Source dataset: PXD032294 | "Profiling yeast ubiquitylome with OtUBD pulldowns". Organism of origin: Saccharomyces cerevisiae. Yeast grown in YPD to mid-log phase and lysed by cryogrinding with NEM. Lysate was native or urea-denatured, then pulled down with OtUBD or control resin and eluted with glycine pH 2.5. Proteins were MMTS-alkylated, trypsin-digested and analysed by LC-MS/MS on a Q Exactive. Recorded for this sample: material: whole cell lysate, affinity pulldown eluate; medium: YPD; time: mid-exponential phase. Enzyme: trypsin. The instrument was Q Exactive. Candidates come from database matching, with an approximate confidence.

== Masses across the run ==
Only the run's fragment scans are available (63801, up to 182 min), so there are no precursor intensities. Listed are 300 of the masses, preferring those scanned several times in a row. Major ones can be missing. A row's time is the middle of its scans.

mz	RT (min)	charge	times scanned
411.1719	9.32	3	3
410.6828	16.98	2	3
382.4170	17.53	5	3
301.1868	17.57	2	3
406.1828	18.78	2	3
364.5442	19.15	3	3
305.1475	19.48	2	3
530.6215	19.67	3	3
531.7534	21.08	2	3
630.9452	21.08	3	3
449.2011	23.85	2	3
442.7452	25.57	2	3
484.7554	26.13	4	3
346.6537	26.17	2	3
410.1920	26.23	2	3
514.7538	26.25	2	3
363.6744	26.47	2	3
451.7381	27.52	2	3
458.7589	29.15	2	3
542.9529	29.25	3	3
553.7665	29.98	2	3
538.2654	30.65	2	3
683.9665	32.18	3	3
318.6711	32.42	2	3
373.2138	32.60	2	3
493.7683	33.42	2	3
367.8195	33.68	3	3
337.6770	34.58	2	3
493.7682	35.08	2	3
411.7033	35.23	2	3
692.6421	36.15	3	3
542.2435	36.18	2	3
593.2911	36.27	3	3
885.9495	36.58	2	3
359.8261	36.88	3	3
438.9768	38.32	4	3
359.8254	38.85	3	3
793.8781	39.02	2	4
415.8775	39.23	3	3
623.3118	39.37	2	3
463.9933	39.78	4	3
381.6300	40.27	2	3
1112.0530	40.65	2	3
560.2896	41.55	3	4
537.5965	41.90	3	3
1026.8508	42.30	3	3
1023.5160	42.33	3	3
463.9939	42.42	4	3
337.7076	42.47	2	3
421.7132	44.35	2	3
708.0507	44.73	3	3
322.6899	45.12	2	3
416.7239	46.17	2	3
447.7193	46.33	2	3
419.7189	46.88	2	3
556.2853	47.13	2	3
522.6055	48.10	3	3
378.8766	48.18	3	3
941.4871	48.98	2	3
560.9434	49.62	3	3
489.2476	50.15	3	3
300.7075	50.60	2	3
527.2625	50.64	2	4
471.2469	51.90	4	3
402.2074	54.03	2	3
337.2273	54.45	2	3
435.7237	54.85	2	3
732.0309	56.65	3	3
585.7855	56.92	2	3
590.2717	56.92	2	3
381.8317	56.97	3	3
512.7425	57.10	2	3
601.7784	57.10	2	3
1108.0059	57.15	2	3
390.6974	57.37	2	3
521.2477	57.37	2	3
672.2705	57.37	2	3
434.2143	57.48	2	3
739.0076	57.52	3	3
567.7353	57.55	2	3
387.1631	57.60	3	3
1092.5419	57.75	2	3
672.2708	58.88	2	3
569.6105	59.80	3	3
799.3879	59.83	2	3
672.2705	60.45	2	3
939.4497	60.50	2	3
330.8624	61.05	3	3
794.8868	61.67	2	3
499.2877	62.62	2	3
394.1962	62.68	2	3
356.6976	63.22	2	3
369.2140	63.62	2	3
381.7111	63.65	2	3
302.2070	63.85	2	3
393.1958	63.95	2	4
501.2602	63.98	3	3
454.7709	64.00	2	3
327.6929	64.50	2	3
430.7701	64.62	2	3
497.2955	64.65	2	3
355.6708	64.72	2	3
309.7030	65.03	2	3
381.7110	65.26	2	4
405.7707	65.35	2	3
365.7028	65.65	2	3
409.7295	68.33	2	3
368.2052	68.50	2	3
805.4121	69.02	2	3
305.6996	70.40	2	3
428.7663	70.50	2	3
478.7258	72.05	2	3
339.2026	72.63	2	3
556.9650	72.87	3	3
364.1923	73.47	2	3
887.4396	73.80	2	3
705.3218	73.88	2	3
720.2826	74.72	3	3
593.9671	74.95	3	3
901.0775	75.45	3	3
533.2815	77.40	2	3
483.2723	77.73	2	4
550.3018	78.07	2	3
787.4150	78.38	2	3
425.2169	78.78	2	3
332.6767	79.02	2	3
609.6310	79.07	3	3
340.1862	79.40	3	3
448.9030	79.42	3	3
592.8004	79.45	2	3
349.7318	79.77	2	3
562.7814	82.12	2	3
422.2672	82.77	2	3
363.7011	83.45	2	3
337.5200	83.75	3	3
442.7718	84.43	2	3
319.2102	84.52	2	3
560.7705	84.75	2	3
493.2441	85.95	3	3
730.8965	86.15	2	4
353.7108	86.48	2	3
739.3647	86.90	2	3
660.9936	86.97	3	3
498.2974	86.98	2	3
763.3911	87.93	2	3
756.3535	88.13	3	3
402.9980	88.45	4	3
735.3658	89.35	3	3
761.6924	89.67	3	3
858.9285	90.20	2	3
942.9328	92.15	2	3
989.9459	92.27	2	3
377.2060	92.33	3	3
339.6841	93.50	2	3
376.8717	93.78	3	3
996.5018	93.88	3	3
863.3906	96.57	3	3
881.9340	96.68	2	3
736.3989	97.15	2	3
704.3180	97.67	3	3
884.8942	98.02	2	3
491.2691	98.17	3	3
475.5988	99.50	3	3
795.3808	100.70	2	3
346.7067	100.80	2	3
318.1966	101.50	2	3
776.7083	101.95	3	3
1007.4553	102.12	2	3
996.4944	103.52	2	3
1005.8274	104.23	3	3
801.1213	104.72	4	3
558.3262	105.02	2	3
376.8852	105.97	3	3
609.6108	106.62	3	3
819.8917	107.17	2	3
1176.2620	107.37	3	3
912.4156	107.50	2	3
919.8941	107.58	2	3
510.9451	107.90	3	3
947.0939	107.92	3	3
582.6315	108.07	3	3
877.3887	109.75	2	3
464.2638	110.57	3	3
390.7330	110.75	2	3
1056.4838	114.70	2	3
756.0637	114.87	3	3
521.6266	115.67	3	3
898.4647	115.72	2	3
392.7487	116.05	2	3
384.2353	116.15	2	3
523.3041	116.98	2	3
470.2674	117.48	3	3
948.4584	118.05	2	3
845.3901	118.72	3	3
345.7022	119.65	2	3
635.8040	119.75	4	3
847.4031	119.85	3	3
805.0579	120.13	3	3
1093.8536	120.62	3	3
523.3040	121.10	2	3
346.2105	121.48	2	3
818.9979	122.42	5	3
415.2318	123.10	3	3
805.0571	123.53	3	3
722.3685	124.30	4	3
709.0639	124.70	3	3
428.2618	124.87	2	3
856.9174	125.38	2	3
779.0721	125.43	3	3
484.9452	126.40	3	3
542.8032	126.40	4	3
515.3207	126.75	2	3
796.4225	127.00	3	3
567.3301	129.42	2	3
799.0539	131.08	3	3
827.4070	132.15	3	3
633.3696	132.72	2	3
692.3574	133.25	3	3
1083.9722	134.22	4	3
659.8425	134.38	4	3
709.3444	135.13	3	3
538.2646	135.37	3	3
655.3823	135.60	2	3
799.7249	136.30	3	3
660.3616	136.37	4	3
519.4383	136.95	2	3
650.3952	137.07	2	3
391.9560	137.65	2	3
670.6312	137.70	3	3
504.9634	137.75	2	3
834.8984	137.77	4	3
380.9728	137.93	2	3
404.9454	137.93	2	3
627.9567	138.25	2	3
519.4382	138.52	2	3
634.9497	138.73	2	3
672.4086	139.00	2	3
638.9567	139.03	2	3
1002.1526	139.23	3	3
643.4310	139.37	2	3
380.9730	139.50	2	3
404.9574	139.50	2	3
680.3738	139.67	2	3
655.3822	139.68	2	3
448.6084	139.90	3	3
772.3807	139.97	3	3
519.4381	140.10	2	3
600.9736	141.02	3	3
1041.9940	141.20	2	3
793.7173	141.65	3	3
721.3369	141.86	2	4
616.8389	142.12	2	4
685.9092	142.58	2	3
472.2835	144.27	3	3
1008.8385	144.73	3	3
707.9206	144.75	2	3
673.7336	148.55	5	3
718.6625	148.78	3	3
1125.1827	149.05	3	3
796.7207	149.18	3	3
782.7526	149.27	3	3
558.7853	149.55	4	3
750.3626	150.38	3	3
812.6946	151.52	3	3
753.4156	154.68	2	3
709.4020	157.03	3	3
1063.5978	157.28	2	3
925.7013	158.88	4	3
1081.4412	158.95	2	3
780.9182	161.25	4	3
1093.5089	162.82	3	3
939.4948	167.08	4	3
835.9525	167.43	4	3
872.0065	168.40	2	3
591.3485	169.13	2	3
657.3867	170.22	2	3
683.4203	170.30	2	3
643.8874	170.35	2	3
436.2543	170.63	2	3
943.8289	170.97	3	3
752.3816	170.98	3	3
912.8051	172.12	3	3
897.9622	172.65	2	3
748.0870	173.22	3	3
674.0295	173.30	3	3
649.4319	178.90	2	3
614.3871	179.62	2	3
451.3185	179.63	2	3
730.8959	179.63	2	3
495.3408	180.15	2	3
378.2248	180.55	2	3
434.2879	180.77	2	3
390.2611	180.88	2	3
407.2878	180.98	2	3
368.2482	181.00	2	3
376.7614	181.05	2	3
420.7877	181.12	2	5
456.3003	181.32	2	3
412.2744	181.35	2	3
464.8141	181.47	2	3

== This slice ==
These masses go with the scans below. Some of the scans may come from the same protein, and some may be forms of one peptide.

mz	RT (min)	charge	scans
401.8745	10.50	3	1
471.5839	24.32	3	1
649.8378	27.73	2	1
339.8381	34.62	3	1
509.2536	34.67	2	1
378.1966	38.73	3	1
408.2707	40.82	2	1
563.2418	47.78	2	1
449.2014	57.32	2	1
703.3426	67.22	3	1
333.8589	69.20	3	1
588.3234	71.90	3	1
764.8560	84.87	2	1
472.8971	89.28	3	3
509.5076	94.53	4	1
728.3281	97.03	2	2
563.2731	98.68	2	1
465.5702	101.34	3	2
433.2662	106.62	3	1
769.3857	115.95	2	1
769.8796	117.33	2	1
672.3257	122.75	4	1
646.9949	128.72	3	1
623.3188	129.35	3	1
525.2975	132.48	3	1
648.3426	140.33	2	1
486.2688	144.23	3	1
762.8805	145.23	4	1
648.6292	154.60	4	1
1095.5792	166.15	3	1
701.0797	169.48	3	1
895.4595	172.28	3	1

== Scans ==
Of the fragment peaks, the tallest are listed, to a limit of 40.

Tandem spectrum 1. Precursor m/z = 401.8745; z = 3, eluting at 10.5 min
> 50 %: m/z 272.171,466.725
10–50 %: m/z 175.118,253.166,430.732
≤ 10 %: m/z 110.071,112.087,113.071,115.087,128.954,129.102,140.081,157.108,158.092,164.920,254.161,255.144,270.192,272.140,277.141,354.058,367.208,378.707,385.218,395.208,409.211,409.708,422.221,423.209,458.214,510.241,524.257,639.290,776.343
Peaks accounted for:
175.12  y1 +R
272.17  y2 +P
423.21  b3 +RHE
524.26  b4 +T
409.21  b6(2+) +HR
466.73  b7(2+) +D
157.11  y1-H2O
158.09  y1-NH3
254.16  y2-H2O
255.14  y2-NH3
277.14  b2-NH3
458.21  b7-NH3(2+)
510.24  internal THRD
110.07  immonium H
112.09  immonium R-NH3
Proposed peptide: RHETHRDPR, 99%
Source protein: Glutamate synthase [NADH] (GLT1, Q12680)

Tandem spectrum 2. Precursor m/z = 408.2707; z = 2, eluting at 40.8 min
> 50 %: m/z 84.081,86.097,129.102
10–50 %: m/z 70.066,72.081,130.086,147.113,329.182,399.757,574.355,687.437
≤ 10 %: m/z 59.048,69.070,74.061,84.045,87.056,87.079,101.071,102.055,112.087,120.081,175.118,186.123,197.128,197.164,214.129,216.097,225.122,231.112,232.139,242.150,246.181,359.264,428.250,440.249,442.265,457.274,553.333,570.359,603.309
Peaks accounted for:
147.11  y1 +K
246.18  y2 +V
359.26  y3 +L
574.36  y5 +SQ
687.44  y6 +L
457.27  b4
570.36  b5 +L
129.10  y1-H2O
130.09  y1-NH3
440.25  b4-NH3
553.33  b5-NH3
399.76  prec-NH3(2+)
216.10  internal SQ
242.15  internal QL
329.18  internal LSQ
428.25  internal SQLV
442.27  internal LSQL
72.08  immonium V
84.05  immonium Q-NH3
84.08  immonium K-NH3
86.10  immonium L/I
101.07  immonium Q
Proposed peptide: KLSQLVK, 99%
Source protein: Sphingolipid long chain base-responsive protein PIL1 (PIL1, P53252) (or a close relative)

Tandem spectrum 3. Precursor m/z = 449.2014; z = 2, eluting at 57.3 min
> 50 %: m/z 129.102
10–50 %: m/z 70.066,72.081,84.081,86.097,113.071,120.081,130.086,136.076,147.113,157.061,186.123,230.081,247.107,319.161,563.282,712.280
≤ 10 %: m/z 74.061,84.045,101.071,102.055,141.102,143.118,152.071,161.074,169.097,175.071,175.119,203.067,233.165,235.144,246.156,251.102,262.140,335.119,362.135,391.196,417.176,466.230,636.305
Peaks accounted for:
147.11  y1 +K
262.14  y2 +D
319.16  y3 +G
466.23  y4 +F
563.28  y5 +P
712.28  y6 +C[Methylthio]
186.12  b2 +GK
335.12  b3 +C[Methylthio]
129.10  y1-H2O
130.09  y1-NH3
169.10  b2-NH3
417.18  internal PFGD
70.07  immonium P
84.08  immonium K-NH3
120.08  immonium F
Proposed peptide: GKC[Methylthio]PFGDK, 99%
Source protein: Aminopeptidase Y (APE3, P37302)

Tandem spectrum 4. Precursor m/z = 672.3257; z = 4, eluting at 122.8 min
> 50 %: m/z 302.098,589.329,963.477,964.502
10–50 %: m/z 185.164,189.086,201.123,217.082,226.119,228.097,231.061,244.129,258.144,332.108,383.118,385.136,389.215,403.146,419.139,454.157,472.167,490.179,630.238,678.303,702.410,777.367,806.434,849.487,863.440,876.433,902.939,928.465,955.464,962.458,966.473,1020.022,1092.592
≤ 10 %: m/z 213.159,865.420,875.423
Peaks accounted for:
389.22  y3 +NQK
589.33  y5 +SI
702.41  y6 +L
849.49  y7 +F
964.50  y8 +D
1092.59  y9 +K
863.44  y14(2+)
963.48  y16(2+) +AE
1020.02  y17(2+) +I
258.14  y2-NH3
228.10  b3-H2O
630.24  b7-H2O
189.09  internal TS
201.12  internal LS
217.08  internal TD
231.06  internal DD
244.13  internal DK
302.10  internal DDA
332.11  internal TDD
403.15  internal TDDA
419.14  internal STDD
Proposed peptide: GTSTDDAIAEDKENFKDFLSINQK, 90%
Source protein: Protein EMP47 (EMP47, P43555)

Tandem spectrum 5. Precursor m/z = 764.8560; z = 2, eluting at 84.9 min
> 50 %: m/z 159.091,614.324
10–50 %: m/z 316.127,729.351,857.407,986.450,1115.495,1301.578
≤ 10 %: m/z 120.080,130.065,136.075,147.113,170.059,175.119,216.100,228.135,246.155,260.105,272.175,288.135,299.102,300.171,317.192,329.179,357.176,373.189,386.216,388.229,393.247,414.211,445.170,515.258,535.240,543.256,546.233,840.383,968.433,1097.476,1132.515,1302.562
Peaks accounted for:
175.12  y1 +R
246.16  y2 +A
317.19  y3 +A
388.23  y4 +A
614.32  y6 +PE
729.35  y7 +D
857.41  y8 +Q
986.45  y9 +E
1115.50  y10 +E
1301.58  y11 +W
228.14  b3 +GGI
414.21  b4 +W
543.26  b5 +E
300.17  y3-NH3
840.38  y8-NH3
968.43  y9-H2O
1097.48  y10-H2O
386.22  a4
515.26  a5
288.14  internal WE-CO
316.13  internal WE
445.17  internal WEE
159.09  immonium W
Proposed peptide: GGIWEEQDPEAAAR, 99%
Source protein: Nucleus-vacuole junction protein 2 (NVJ2, Q06833)

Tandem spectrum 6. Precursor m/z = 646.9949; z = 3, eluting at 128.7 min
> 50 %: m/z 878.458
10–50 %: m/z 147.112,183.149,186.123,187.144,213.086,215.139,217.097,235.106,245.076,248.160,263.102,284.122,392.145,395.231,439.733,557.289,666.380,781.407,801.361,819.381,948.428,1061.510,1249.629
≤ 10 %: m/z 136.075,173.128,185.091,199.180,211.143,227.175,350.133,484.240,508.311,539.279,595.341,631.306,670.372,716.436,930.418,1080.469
Peaks accounted for:
147.11  y1 +K
248.16  y2 +T
395.23  y3 +F
508.31  y4 +L
595.34  y5 +S
666.38  y6 +A
781.41  y7 +D
878.46  y8 +P
439.73  y8(2+)
1249.63  y11 +EEL
263.10  b2 +FD
392.15  b3 +E
819.38  b7
948.43  b8 +E
1061.51  b9 +L
930.42  b8-H2O
235.11  a2
183.15  internal LP-CO
185.09  internal PD-CO
186.12  internal GK
211.14  internal LP
213.09  internal PD
245.08  internal DE
284.12  internal PDA
484.24  internal PDASL
631.31  internal PDASLF
Proposed peptide: FDELGKEELPDASLFTK, 99%
Source protein: Nucleus-vacuole junction protein 2 (NVJ2, Q06833)

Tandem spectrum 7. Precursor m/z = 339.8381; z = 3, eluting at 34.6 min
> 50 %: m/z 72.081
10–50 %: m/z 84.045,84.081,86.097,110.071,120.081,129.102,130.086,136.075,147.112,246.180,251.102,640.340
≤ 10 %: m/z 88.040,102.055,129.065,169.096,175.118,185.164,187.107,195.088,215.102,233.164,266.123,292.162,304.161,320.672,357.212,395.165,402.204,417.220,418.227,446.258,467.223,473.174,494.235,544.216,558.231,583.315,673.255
Peaks accounted for:
147.11  y1 +K
246.18  y2 +V
446.26  y4 +AE
583.32  y5 +H
292.16  y5(2+)
640.34  y6 +G
320.67  y6(2+)
402.20  y7(2+) +Y
215.10  b2 +VD
129.10  y1-H2O
130.09  y1-NH3
357.21  y3-H2O
187.11  a2
195.09  internal GH
266.12  internal GHA
395.17  internal GHAE
473.17  internal DYGH
72.08  immonium V
84.05  immonium E-H2O
84.08  immonium K-NH3
88.04  immonium D
102.06  immonium E
110.07  immonium H
136.08  immonium Y
Proposed peptide: VDYGHAEVK, 99%
Source protein: Glutamate synthase [NADH] (GLT1, Q12680)

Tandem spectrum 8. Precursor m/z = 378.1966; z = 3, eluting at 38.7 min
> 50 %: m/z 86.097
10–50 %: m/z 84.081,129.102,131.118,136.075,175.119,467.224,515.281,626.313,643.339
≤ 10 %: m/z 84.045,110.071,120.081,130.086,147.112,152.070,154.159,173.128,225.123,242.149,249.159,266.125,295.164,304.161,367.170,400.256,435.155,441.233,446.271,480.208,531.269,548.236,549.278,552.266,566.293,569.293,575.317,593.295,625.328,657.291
Peaks accounted for:
175.12  y1 +R
304.16  y2 +E
467.22  y3 +Y
566.29  y4 +V
531.27  y9(2+)
266.13  b3 +AGH
367.17  b4 +T
549.28  b6-H2O
84.05  immonium E-H2O
110.07  immonium H
136.08  immonium Y
Proposed peptide: AGHTVTVYER, 99%
Source protein: Glutamate synthase [NADH] (GLT1, Q12680)

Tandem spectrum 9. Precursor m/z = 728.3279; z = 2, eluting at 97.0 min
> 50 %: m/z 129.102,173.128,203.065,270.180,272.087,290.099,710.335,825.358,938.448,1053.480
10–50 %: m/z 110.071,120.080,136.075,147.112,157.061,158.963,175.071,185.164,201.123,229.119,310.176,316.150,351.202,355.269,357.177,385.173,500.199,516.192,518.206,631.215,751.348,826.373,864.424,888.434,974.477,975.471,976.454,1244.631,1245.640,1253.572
Peaks accounted for:
147.11  y1 +K
310.18  y2 +Y
710.34  y6
825.36  y7 +D
938.45  y8 +I
1053.48  y9 +D
1253.57  y11 +SL
203.07  b2 +SD
290.10  b3 +S
518.21  b5 +LD
129.10  y1-H2O
272.09  b3-H2O
385.17  b4-H2O
500.20  b5-H2O
175.07  a2
173.13  internal SL-CO
201.12  internal SL
229.12  internal LD
316.15  internal DSL
136.08  immonium Y
Proposed peptide: SDSLDIDGDDIYK, 99%
Source protein: Regulator of V-ATPase in vacuolar membrane protein 1 (RAV1, P47104)

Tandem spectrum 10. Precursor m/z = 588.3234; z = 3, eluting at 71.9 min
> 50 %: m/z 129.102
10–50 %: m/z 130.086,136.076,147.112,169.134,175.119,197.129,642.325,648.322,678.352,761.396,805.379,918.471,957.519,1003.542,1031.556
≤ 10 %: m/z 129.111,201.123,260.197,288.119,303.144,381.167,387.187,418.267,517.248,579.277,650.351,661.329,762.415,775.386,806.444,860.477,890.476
Peaks accounted for:
147.11  y1 +K
418.27  y4 +ATV
648.32  y6 +DD
761.40  y7 +I
860.48  y8 +V
957.52  y9 +P
579.28  b5
678.35  b6 +V
806.44  b7 +K
129.10  y1-H2O
130.09  y1-NH3
201.12  y4-NH3(2+)
661.33  b6-NH3
650.35  a6
288.12  internal DTA
387.19  internal DTAV
136.08  immonium Y
Proposed peptide: KYDTAVKPVIDDATVK, 99%
Source protein: Outer spore wall assembly protein SHE10 (SHE10, P53075)

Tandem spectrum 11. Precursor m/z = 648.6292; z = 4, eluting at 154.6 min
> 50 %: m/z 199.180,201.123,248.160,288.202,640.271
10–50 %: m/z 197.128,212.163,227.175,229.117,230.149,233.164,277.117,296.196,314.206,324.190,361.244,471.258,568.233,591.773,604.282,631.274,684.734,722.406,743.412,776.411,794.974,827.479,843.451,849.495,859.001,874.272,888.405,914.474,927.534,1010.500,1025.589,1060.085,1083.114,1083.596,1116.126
Peaks accounted for:
248.16  y2 +TK
361.24  y3 +I
794.97  y14(2+)
859.00  y15(2+) +Q
927.53  y16(2+) +H
1025.59  y18(2+) +PV
1083.11  y19(2+) +D
722.41  y19(3+)
201.12  b2 +IS
314.21  b3 +I
776.41  b14(2+)
1116.13  b20(2+)
230.15  y2-H2O
296.20  b3-H2O
Proposed peptide: ISIIDPVHQTFVSNRPLISLITK, 90%
Source protein: Regulator of V-ATPase in vacuolar membrane protein 1 (RAV1, P47104)

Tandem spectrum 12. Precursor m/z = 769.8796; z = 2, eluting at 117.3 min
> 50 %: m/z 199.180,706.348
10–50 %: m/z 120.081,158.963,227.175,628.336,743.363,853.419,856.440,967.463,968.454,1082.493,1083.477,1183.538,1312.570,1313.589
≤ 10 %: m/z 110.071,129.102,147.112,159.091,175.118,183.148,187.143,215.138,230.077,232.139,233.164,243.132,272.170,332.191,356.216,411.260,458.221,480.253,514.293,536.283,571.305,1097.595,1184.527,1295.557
Peaks accounted for:
175.12  y1 +R
232.14  y2 +G
480.25  y4 +FT
706.35  y6 +PE
853.42  y7 +F
968.45  y8 +N[Deamidated]
1082.49  y9 +N
1183.54  y10 +T
1312.57  y11 +E
227.18  b2 +LL
356.22  b3 +E
571.31  b5 +TN
1295.56  y11-NH3
199.18  a2
215.14  internal LE-CO
230.08  internal NN[Deamidated]
243.13  internal LE
458.22  internal LETN
120.08  immonium F
Proposed peptide: LLETNN[Deamidated]FPEFTGR, 60% or LLETN[Deamidated]NFPEFTGR, 40%
The doubt is over which residue is modified.
Source protein: Glutamate synthase [NADH] (GLT1, Q12680)

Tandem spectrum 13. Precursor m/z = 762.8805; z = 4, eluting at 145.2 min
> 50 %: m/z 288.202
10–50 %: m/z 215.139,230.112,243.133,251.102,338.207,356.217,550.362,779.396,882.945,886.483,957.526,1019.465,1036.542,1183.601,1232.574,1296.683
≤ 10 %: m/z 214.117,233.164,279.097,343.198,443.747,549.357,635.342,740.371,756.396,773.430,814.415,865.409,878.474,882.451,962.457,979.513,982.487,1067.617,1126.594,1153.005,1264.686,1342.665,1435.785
Peaks accounted for:
288.20  y2 +LR
635.34  y10(2+)
882.45  y14(2+)
1232.57  y20(2+)
243.13  b2 +EI
356.22  b3 +L
338.21  b3-H2O
215.14  a2
882.95  y14(2+) iso1
Proposed peptide: EILVGADNDDQLHDLEPEELRELDLR with an M+2 precursor, 90%
Source protein: Killer toxin-resistance protein 5 (KRE5, P22023)

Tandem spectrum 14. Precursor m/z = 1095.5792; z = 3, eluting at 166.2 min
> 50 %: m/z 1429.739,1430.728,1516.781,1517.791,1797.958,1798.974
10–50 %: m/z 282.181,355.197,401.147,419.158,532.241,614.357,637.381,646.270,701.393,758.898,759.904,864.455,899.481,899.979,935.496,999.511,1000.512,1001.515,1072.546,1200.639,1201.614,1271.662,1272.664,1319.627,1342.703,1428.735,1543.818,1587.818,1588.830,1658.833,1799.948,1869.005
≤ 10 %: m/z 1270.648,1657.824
Peaks accounted for: no assignments
Proposed peptide: none found

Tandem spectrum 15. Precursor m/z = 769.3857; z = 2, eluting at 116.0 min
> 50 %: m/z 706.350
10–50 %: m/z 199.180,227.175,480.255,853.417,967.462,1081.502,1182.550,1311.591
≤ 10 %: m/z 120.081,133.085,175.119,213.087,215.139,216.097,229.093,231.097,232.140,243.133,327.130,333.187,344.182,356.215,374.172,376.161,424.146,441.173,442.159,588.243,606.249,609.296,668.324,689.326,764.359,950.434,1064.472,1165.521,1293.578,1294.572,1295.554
Peaks accounted for:
175.12  y1 +R
232.14  y2 +G
333.19  y3 +T
480.26  y4 +F
609.30  y5 +E
706.35  y6 +P
853.42  y7 +F
967.46  y8 +N
1081.50  y9 +N
1182.55  y10 +T
1311.59  y11 +E
227.18  b2 +LL
356.22  b3 +E
689.33  y6-NH3
950.43  y8-NH3
1064.47  y9-NH3
1165.52  y10-NH3
1293.58  y11-H2O
1294.57  y11-NH3
668.32  b6-NH3
199.18  a2
213.09  internal ET-H2O
215.14  internal LE-CO
216.10  internal TN
229.09  internal NN
231.10  internal ET
243.13  internal LE
344.18  internal LET
374.17  internal FPE
376.16  internal NNF
120.08  immonium F
Proposed peptide: LLETNNFPEFTGR, 99%
Source protein: Glutamate synthase [NADH] (GLT1, Q12680)

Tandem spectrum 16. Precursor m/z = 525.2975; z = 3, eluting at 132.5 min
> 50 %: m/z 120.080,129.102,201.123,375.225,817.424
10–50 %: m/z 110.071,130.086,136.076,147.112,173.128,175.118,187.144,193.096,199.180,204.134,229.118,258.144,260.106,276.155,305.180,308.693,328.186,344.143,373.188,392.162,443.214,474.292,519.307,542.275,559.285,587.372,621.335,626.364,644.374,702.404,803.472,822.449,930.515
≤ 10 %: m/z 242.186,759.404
Peaks accounted for:
147.11  y1 +K
276.16  y2 +E
375.23  y3 +V
474.29  y4 +V
587.37  y5 +L
702.40  y6 +D
817.42  y7 +D
930.52  y8 +L
242.19  b2 +IK
644.37  b6
129.10  y1-H2O
130.09  y1-NH3
258.14  y2-H2O
559.29  y10-NH3(2+)
626.36  b6-H2O
201.12  internal LD-CO
229.12  internal LD
328.19  internal DLV
344.14  internal LDD
443.21  internal DDLV
120.08  immonium F
Proposed peptide: IKTPGFLDDLVVEK, 99%
Source protein: Nucleus-vacuole junction protein 2 (NVJ2, Q06833)

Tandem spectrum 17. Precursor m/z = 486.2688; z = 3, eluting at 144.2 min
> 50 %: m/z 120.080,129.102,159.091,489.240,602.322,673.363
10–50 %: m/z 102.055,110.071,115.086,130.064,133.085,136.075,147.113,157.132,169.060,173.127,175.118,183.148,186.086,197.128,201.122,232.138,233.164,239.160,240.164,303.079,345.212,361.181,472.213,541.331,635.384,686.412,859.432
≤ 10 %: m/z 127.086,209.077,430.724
Peaks accounted for:
175.12  y1 +R
232.14  y2 +G
361.18  y3 +E
489.24  y4 +Q
602.32  y5 +I
673.36  y6 +A
859.43  y7 +W
186.09  b2 +GQ
472.21  y4-NH3
169.06  b2-NH3
102.06  immonium E
159.09  immonium W
Proposed peptide: GQSLIVWAIQEGR, 99%
Source protein: Glutamate synthase [NADH] (GLT1, Q12680)

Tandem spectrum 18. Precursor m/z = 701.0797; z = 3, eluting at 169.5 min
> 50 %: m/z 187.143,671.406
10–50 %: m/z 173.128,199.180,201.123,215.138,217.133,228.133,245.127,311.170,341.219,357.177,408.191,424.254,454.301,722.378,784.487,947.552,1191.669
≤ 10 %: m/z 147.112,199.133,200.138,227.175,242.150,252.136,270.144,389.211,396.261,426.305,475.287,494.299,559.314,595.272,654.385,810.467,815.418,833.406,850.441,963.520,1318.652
Peaks accounted for:
147.11  y1 +K
389.21  y3 +NQ
559.31  y5 +GL
722.38  y6 +Y
850.44  y7 +Q
963.52  y8 +L
201.12  b2 +VT
833.41  y7-NH3
270.14  b3-H2O
173.13  a2
Proposed peptide: VTSILPLTLSLLQYGLNQK, 90%
Source protein: DNA damage tolerance protein RHC31 (AOS1, Q06624)
Likely interfering peptide: LINILQDVPFYLPVNLTK, 3+, precursor 700.74. Ions: b2 227.18, b3 341.22, b4 454.30, y4 475.29, y6 671.41, y7 784.49, b7 810.47, y8 947.55, y10 1191.67

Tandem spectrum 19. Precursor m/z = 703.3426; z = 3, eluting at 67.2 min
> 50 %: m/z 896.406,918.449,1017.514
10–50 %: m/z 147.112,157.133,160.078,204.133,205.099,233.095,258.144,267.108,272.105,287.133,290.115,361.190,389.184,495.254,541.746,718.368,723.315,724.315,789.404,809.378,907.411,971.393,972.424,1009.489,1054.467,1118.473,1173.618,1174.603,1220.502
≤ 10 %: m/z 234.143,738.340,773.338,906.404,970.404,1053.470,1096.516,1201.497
Peaks accounted for:
147.11  y1 +K
495.25  y4 +NYA
738.34  y6 +QD
809.38  y7 +A
896.41  y8 +S
1009.49  y9 +I
1096.52  y10 +S
267.11  b2 +HE
541.75  b9-NH3(2+)
287.13  internal SAQ
Proposed peptide: HELKEFNNSISAQDNYAK, 90%
Source protein: Golgi to ER traffic protein 1 (GET1, P53192)

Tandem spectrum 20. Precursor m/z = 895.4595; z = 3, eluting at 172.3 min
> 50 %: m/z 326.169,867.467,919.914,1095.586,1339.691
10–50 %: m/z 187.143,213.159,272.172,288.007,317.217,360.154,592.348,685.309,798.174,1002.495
Peaks accounted for:
317.22  y3 +GLK
592.35  y5 +FQ
867.47  y7 +FQ
1095.59  y9 +DI
1339.69  y11 +PF
213.16  b2 +VL
1002.50  b9-H2O
326.17  internal EVP
360.15  internal DPF
Proposed peptide: VLYMSPTEVPLDPFDIFQFQGLK, 90%
Source protein: Killer toxin-resistance protein 5 (KRE5, P22023)

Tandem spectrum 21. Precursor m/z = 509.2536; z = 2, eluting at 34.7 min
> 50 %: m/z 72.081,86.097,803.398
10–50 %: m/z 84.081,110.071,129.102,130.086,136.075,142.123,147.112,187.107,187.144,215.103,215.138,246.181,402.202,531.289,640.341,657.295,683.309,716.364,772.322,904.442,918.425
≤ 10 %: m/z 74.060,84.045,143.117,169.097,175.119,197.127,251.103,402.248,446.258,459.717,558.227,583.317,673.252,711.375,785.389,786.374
Same neutral mass as scan 7, in a different charge state and at about the same time. Recurring here: scan 7's b2, y1, y2, y4, y5, y6 and y7(2+).
Peaks accounted for:
147.11  y1 +K
246.18  y2 +V
446.26  y4 +AE
583.32  y5 +H
640.34  y6 +G
803.40  y7 +Y
402.20  y7(2+)
918.43  y8 +D
459.72  y8(2+)
215.10  b2 +VD
772.32  b7
129.10  y1-H2O
130.09  y1-NH3
785.39  y7-H2O
786.37  y7-NH3
187.11  a2
72.08  immonium V
84.05  immonium E-H2O
84.08  immonium K-NH3
110.07  immonium H
136.08  immonium Y
Proposed peptide: VDYGHAEVK, 99%
Source protein: Glutamate synthase [NADH] (GLT1, Q12680)

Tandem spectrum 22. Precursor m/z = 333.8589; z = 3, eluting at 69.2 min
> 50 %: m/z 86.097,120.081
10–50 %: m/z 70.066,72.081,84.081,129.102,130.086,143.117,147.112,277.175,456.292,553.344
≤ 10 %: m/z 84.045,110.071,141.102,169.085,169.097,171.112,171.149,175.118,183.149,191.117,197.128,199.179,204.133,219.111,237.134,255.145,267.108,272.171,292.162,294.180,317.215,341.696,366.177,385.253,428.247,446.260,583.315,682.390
Peaks accounted for:
147.11  y1 +K
204.13  y2 +G
317.22  y3 +L
446.26  y4 +E
583.32  y5 +H
292.16  y5(2+)
682.39  y6 +V
341.70  y6(2+)
219.11  b2 +FA
129.10  y1-H2O
130.09  y1-NH3
428.25  y4-H2O
191.12  a2
143.12  internal AV-CO
171.11  internal AV
237.13  internal VH
267.11  internal HE
366.18  internal VHE
72.08  immonium V
84.05  immonium E-H2O
84.08  immonium K-NH3
86.10  immonium L/I
110.07  immonium H
120.08  immonium F
Proposed peptide: FAVVHELGK, 99%
Source protein: Regulator of V-ATPase in vacuolar membrane protein 1 (RAV1, P47104)

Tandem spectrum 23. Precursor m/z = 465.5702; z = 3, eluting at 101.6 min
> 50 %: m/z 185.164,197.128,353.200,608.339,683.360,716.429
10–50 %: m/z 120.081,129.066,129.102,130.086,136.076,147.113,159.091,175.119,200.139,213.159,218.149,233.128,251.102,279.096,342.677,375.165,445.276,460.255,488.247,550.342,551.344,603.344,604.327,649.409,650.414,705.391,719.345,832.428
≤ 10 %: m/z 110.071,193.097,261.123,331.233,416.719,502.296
Peaks accounted for:
175.12  y1 +R
683.36  y5
200.14  b2 +AK
159.09  immonium W
Proposed peptide: AKDNPWPQWPR, 90%
Source protein: Glutamate synthase [NADH] (GLT1, Q12680)

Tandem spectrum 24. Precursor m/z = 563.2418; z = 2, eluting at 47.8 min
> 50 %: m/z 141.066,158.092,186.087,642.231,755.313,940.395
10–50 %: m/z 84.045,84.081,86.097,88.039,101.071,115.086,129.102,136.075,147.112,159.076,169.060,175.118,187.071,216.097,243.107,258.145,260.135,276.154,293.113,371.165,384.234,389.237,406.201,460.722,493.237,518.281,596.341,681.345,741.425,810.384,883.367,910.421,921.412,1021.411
Peaks accounted for:
175.12  y1 +R
406.20  y4 +SGS
493.24  y5 +S
642.23  y6 +C[Methylthio]
755.31  y7 +I
883.37  y8 +Q
940.40  y9 +G
186.09  b2 +NA
243.11  b3 +G
371.17  b4 +Q
169.06  b2-NH3
158.09  a2
84.05  immonium Q-NH3
86.10  immonium L/I
101.07  immonium Q
Proposed peptide: NAGQIC[Methylthio]SSGSR, 99%
Source protein: Magnesium-activated aldehyde dehydrogenase, cytosolic (ALD6, P54115)
Likely interfering peptide: ADQEYEIEK, 2+, precursor 562.76. Ions: y1 147.11, b2 187.07, y2 276.15, y3 389.24, y4 518.28, y5 681.35, y6 810.38

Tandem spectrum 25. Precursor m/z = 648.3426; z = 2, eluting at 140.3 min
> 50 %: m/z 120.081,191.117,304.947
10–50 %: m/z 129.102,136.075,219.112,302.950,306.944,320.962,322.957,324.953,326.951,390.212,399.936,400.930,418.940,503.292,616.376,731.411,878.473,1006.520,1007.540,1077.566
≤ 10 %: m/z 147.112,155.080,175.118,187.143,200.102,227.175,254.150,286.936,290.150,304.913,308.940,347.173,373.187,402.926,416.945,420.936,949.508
Peaks accounted for:
175.12  y1 +R
390.21  y3 +TN
503.29  y4 +L
616.38  y5 +L
731.41  y6 +D
878.47  y7 +F
949.51  y8 +A
1006.52  y9 +G
1077.57  y10 +A
219.11  b2 +AF
290.15  b3 +A
347.17  b4 +G
373.19  y3-NH3
191.12  a2
200.10  internal AGA
227.18  internal LL
120.08  immonium F
Proposed peptide: AFAGAFDLLTNR, 99%
Source protein: Poly(A) RNA polymerase protein 2 (PAP2, P53632)

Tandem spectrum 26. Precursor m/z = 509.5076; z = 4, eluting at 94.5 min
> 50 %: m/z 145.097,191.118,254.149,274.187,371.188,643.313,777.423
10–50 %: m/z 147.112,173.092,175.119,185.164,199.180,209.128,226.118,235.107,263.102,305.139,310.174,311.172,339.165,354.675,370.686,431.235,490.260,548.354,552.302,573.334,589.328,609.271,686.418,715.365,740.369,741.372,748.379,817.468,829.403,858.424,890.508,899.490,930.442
Peaks accounted for:
147.11  y1 +K
310.17  y2 +Y
552.30  y4 +EL
715.37  y5 +Y
829.40  y6 +N
930.44  y7 +T
858.42  y14(2+)
173.09  b2 +TA
145.10  a2
Proposed peptide: TAFDADKDKITNYELYK, 99%
Source protein: Protein EMP47 (EMP47, P43555)

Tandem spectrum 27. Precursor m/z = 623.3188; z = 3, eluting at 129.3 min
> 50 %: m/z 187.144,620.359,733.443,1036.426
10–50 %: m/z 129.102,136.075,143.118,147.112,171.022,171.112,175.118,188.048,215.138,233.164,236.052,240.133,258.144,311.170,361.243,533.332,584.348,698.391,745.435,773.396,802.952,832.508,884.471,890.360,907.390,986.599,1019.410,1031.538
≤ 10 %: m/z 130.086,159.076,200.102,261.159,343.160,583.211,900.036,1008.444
Peaks accounted for:
147.11  y1 +K
361.24  y3 +TL
533.33  y5 +TA
620.36  y6 +S
733.44  y7 +L
832.51  y8 +V
802.95  y14(2+)
583.21  b4
907.39  b7 +PLN
1036.43  b8 +E
129.10  y1-H2O
130.09  y1-NH3
890.36  b7-NH3
1019.41  b8-NH3
236.05  a2
187.14  internal TL-CO
215.14  internal TL
343.16  internal NEV
136.08  immonium Y
Proposed peptide: NC[Methylthio]YRPLNEVLSTATLK, 99%
Source protein: DNA damage tolerance protein RHC31 (AOS1, Q06624)

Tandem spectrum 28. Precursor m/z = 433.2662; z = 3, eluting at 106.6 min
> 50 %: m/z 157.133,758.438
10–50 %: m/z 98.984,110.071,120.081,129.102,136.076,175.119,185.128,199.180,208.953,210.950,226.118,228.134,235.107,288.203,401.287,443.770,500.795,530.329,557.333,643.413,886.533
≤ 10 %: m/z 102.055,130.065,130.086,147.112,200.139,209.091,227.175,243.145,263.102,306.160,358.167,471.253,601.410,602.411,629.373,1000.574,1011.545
Peaks accounted for:
175.12  y1 +R
288.20  y2 +I
401.29  y3 +I
530.33  y4 +E
643.41  y5 +L
758.44  y6 +D
886.53  y7 +K
443.77  y7(2+)
1000.57  y8 +N
500.80  y8(2+)
557.33  y9(2+) +L
185.13  b2 +AL
157.13  a2
199.18  internal LL-CO
200.14  internal LN-CO
227.18  internal LL
228.13  internal LN
243.15  internal NK
471.25  internal LNKD
102.06  immonium E
Proposed peptide: ALLNKDLEIIR, 99%
Source protein: Glutamate synthase [NADH] (GLT1, Q12680)

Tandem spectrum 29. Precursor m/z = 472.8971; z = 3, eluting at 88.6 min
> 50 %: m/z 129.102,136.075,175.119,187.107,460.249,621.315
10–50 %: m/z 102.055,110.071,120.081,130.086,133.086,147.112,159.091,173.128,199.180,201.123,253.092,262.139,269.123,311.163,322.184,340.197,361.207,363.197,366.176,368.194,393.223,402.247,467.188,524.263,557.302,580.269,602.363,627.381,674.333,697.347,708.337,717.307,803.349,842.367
Peaks accounted for:
175.12  y1 +R
363.20  y3 +ST
460.25  y4 +P
557.30  y5 +P
803.35  y7 +PC[Methylthio]
842.37  b7-H2O
102.06  a1
159.09  immonium W
Proposed peptide: EGWIKPC[Methylthio]PPSTR, 90%
Source protein: Glutamate synthase [NADH] (GLT1, Q12680)
Likely interfering peptide: DVDHIQSPMFAR, 3+, precursor 472.56. Ions: y3 393.22, b4 467.19, y4 524.26, b5 580.27, y5 621.32

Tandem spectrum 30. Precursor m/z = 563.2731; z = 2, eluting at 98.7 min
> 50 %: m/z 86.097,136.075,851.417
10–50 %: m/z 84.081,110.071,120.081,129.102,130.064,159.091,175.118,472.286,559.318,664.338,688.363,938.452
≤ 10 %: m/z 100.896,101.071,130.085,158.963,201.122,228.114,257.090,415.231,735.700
Peaks accounted for:
175.12  y1 +R
472.29  y4 +PLS
559.32  y5 +S
688.36  y6 +E
851.42  y7 +Y
938.45  y8 +S
201.12  internal LS
86.10  immonium L/I
136.08  immonium Y
159.09  immonium W
Proposed peptide: WSYESPLSR with an M+1 precursor, 99%
Source protein: Nuclear fusion protein FUS1 (FUS1, P11710)

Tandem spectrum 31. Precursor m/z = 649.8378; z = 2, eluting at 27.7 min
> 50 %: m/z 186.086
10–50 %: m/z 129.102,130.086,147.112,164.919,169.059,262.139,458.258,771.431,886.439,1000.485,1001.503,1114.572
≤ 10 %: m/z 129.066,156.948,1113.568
Peaks accounted for:
147.11  y1 +K
262.14  y2 +D
458.26  y4 +PV
771.43  y7 +GQK
186.09  b2 +GQ
129.10  y1-H2O
130.09  y1-NH3
169.06  b2-NH3
Proposed peptide: GQLNDGQKPVDK, 90%
Source protein: Protein EMP47 (EMP47, P43555)

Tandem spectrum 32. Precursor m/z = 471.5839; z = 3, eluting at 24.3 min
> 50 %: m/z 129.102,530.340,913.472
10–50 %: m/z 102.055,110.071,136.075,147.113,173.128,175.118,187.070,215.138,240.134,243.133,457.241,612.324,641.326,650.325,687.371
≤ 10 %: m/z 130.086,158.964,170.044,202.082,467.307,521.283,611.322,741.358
Peaks accounted for:
175.12  y1 +R
687.37  y6
913.47  y8 +PE
457.24  y8(2+)
521.28  y9(2+) +K
650.33  y11(2+) +EE
243.13  b2 +IE
641.33  y11-H2O(2+)
215.14  a2
102.06  immonium E
Proposed peptide: IEEKPESEPAKR, 99%
Source protein: Poly(A) RNA polymerase protein 2 (PAP2, P53632)

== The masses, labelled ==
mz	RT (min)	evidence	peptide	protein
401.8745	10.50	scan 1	RHETHRDPR	GLT1
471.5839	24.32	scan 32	IEEKPESEPAKR	PAP2
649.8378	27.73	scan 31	GQLNDGQKPVDK	EMP47
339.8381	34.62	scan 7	VDYGHAEVK	GLT1
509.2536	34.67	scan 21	VDYGHAEVK	GLT1
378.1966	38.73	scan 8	AGHTVTVYER	GLT1
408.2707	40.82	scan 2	KLSQLVK	PIL1 (or a close relative)
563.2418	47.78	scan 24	NAGQIC[Methylthio]SSGSR	ALD6
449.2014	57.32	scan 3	GKC[Methylthio]PFGDK	APE3
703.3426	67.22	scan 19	HELKEFNNSISAQDNYAK	GET1
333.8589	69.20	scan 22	FAVVHELGK	RAV1
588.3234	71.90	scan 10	KYDTAVKPVIDDATVK	SHE10
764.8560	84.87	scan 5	GGIWEEQDPEAAAR	NVJ2
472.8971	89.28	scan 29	EGWIKPC[Methylthio]PPSTR	GLT1
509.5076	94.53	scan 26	TAFDADKDKITNYELYK	EMP47
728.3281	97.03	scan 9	SDSLDIDGDDIYK	RAV1
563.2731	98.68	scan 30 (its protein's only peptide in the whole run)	WSYESPLSR with an M+1 precursor	FUS1 (rests on one peptide)
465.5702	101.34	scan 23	AKDNPWPQWPR	GLT1
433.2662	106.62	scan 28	ALLNKDLEIIR	GLT1
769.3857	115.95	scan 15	LLETNNFPEFTGR	GLT1
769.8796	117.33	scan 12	LLETNN[Deamidated]FPEFTGR (site uncertain)	GLT1
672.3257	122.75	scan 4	GTSTDDAIAEDKENFKDFLSINQK	EMP47
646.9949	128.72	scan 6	FDELGKEELPDASLFTK	NVJ2
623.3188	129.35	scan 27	NC[Methylthio]YRPLNEVLSTATLK	AOS1
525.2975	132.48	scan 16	IKTPGFLDDLVVEK	NVJ2
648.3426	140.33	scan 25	AFAGAFDLLTNR	PAP2
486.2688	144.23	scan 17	GQSLIVWAIQEGR	GLT1
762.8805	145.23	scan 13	EILVGADNDDQLHDLEPEELRELDLR with an M+2 precursor	KRE5
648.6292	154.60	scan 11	ISIIDPVHQTFVSNRPLISLITK	RAV1
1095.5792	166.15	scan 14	unknown	-
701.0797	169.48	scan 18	VTSILPLTLSLLQYGLNQK	AOS1
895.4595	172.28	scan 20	VLYMSPTEVPLDPFDIFQFQGLK	KRE5

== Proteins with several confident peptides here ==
- Scans 1, 7, 8, 12, 15, 17, 21, 23, 28 and 29: 8 peptides of Glutamate synthase [NADH] (GLT1, Q12680). These scans cover residues 1650-1658, 1722-1734, 1769-1780, 1804-1813, 1906-1916, 1962-1972, 1976-1984 and 2095-2107 of its 2145 residues.
- Scans 4, 26 and 31: 3 peptides of Protein EMP47 (EMP47, P43555). These scans cover residues 157-168, 290-306 and 359-382 of its 445 residues.
- Scans 5, 6 and 16: 3 peptides of Nucleus-vacuole junction protein 2 (NVJ2, Q06833). These scans cover residues 170-186, 343-356 and 504-517 of its 770 residues.
- Scans 9, 11 and 22: 3 peptides of Regulator of V-ATPase in vacuolar membrane protein 1 (RAV1, P47104). These scans cover residues 438-446 and 534-569 of its 1357 residues.
- Scans 13 and 20: 2 peptides of Killer toxin-resistance protein 5 (KRE5, P22023). These scans cover residues 248-273 and 1199-1221 of its 1365 residues.
- Scans 18 and 27: 2 peptides of DNA damage tolerance protein RHC31 (AOS1, Q06624). These scans cover residues 216-231 and 242-260 of its 347 residues.
- Scans 25 and 32: 2 peptides of Poly(A) RNA polymerase protein 2 (PAP2, P53632). These scans cover residues 446-457 and 549-560 of its 584 residues.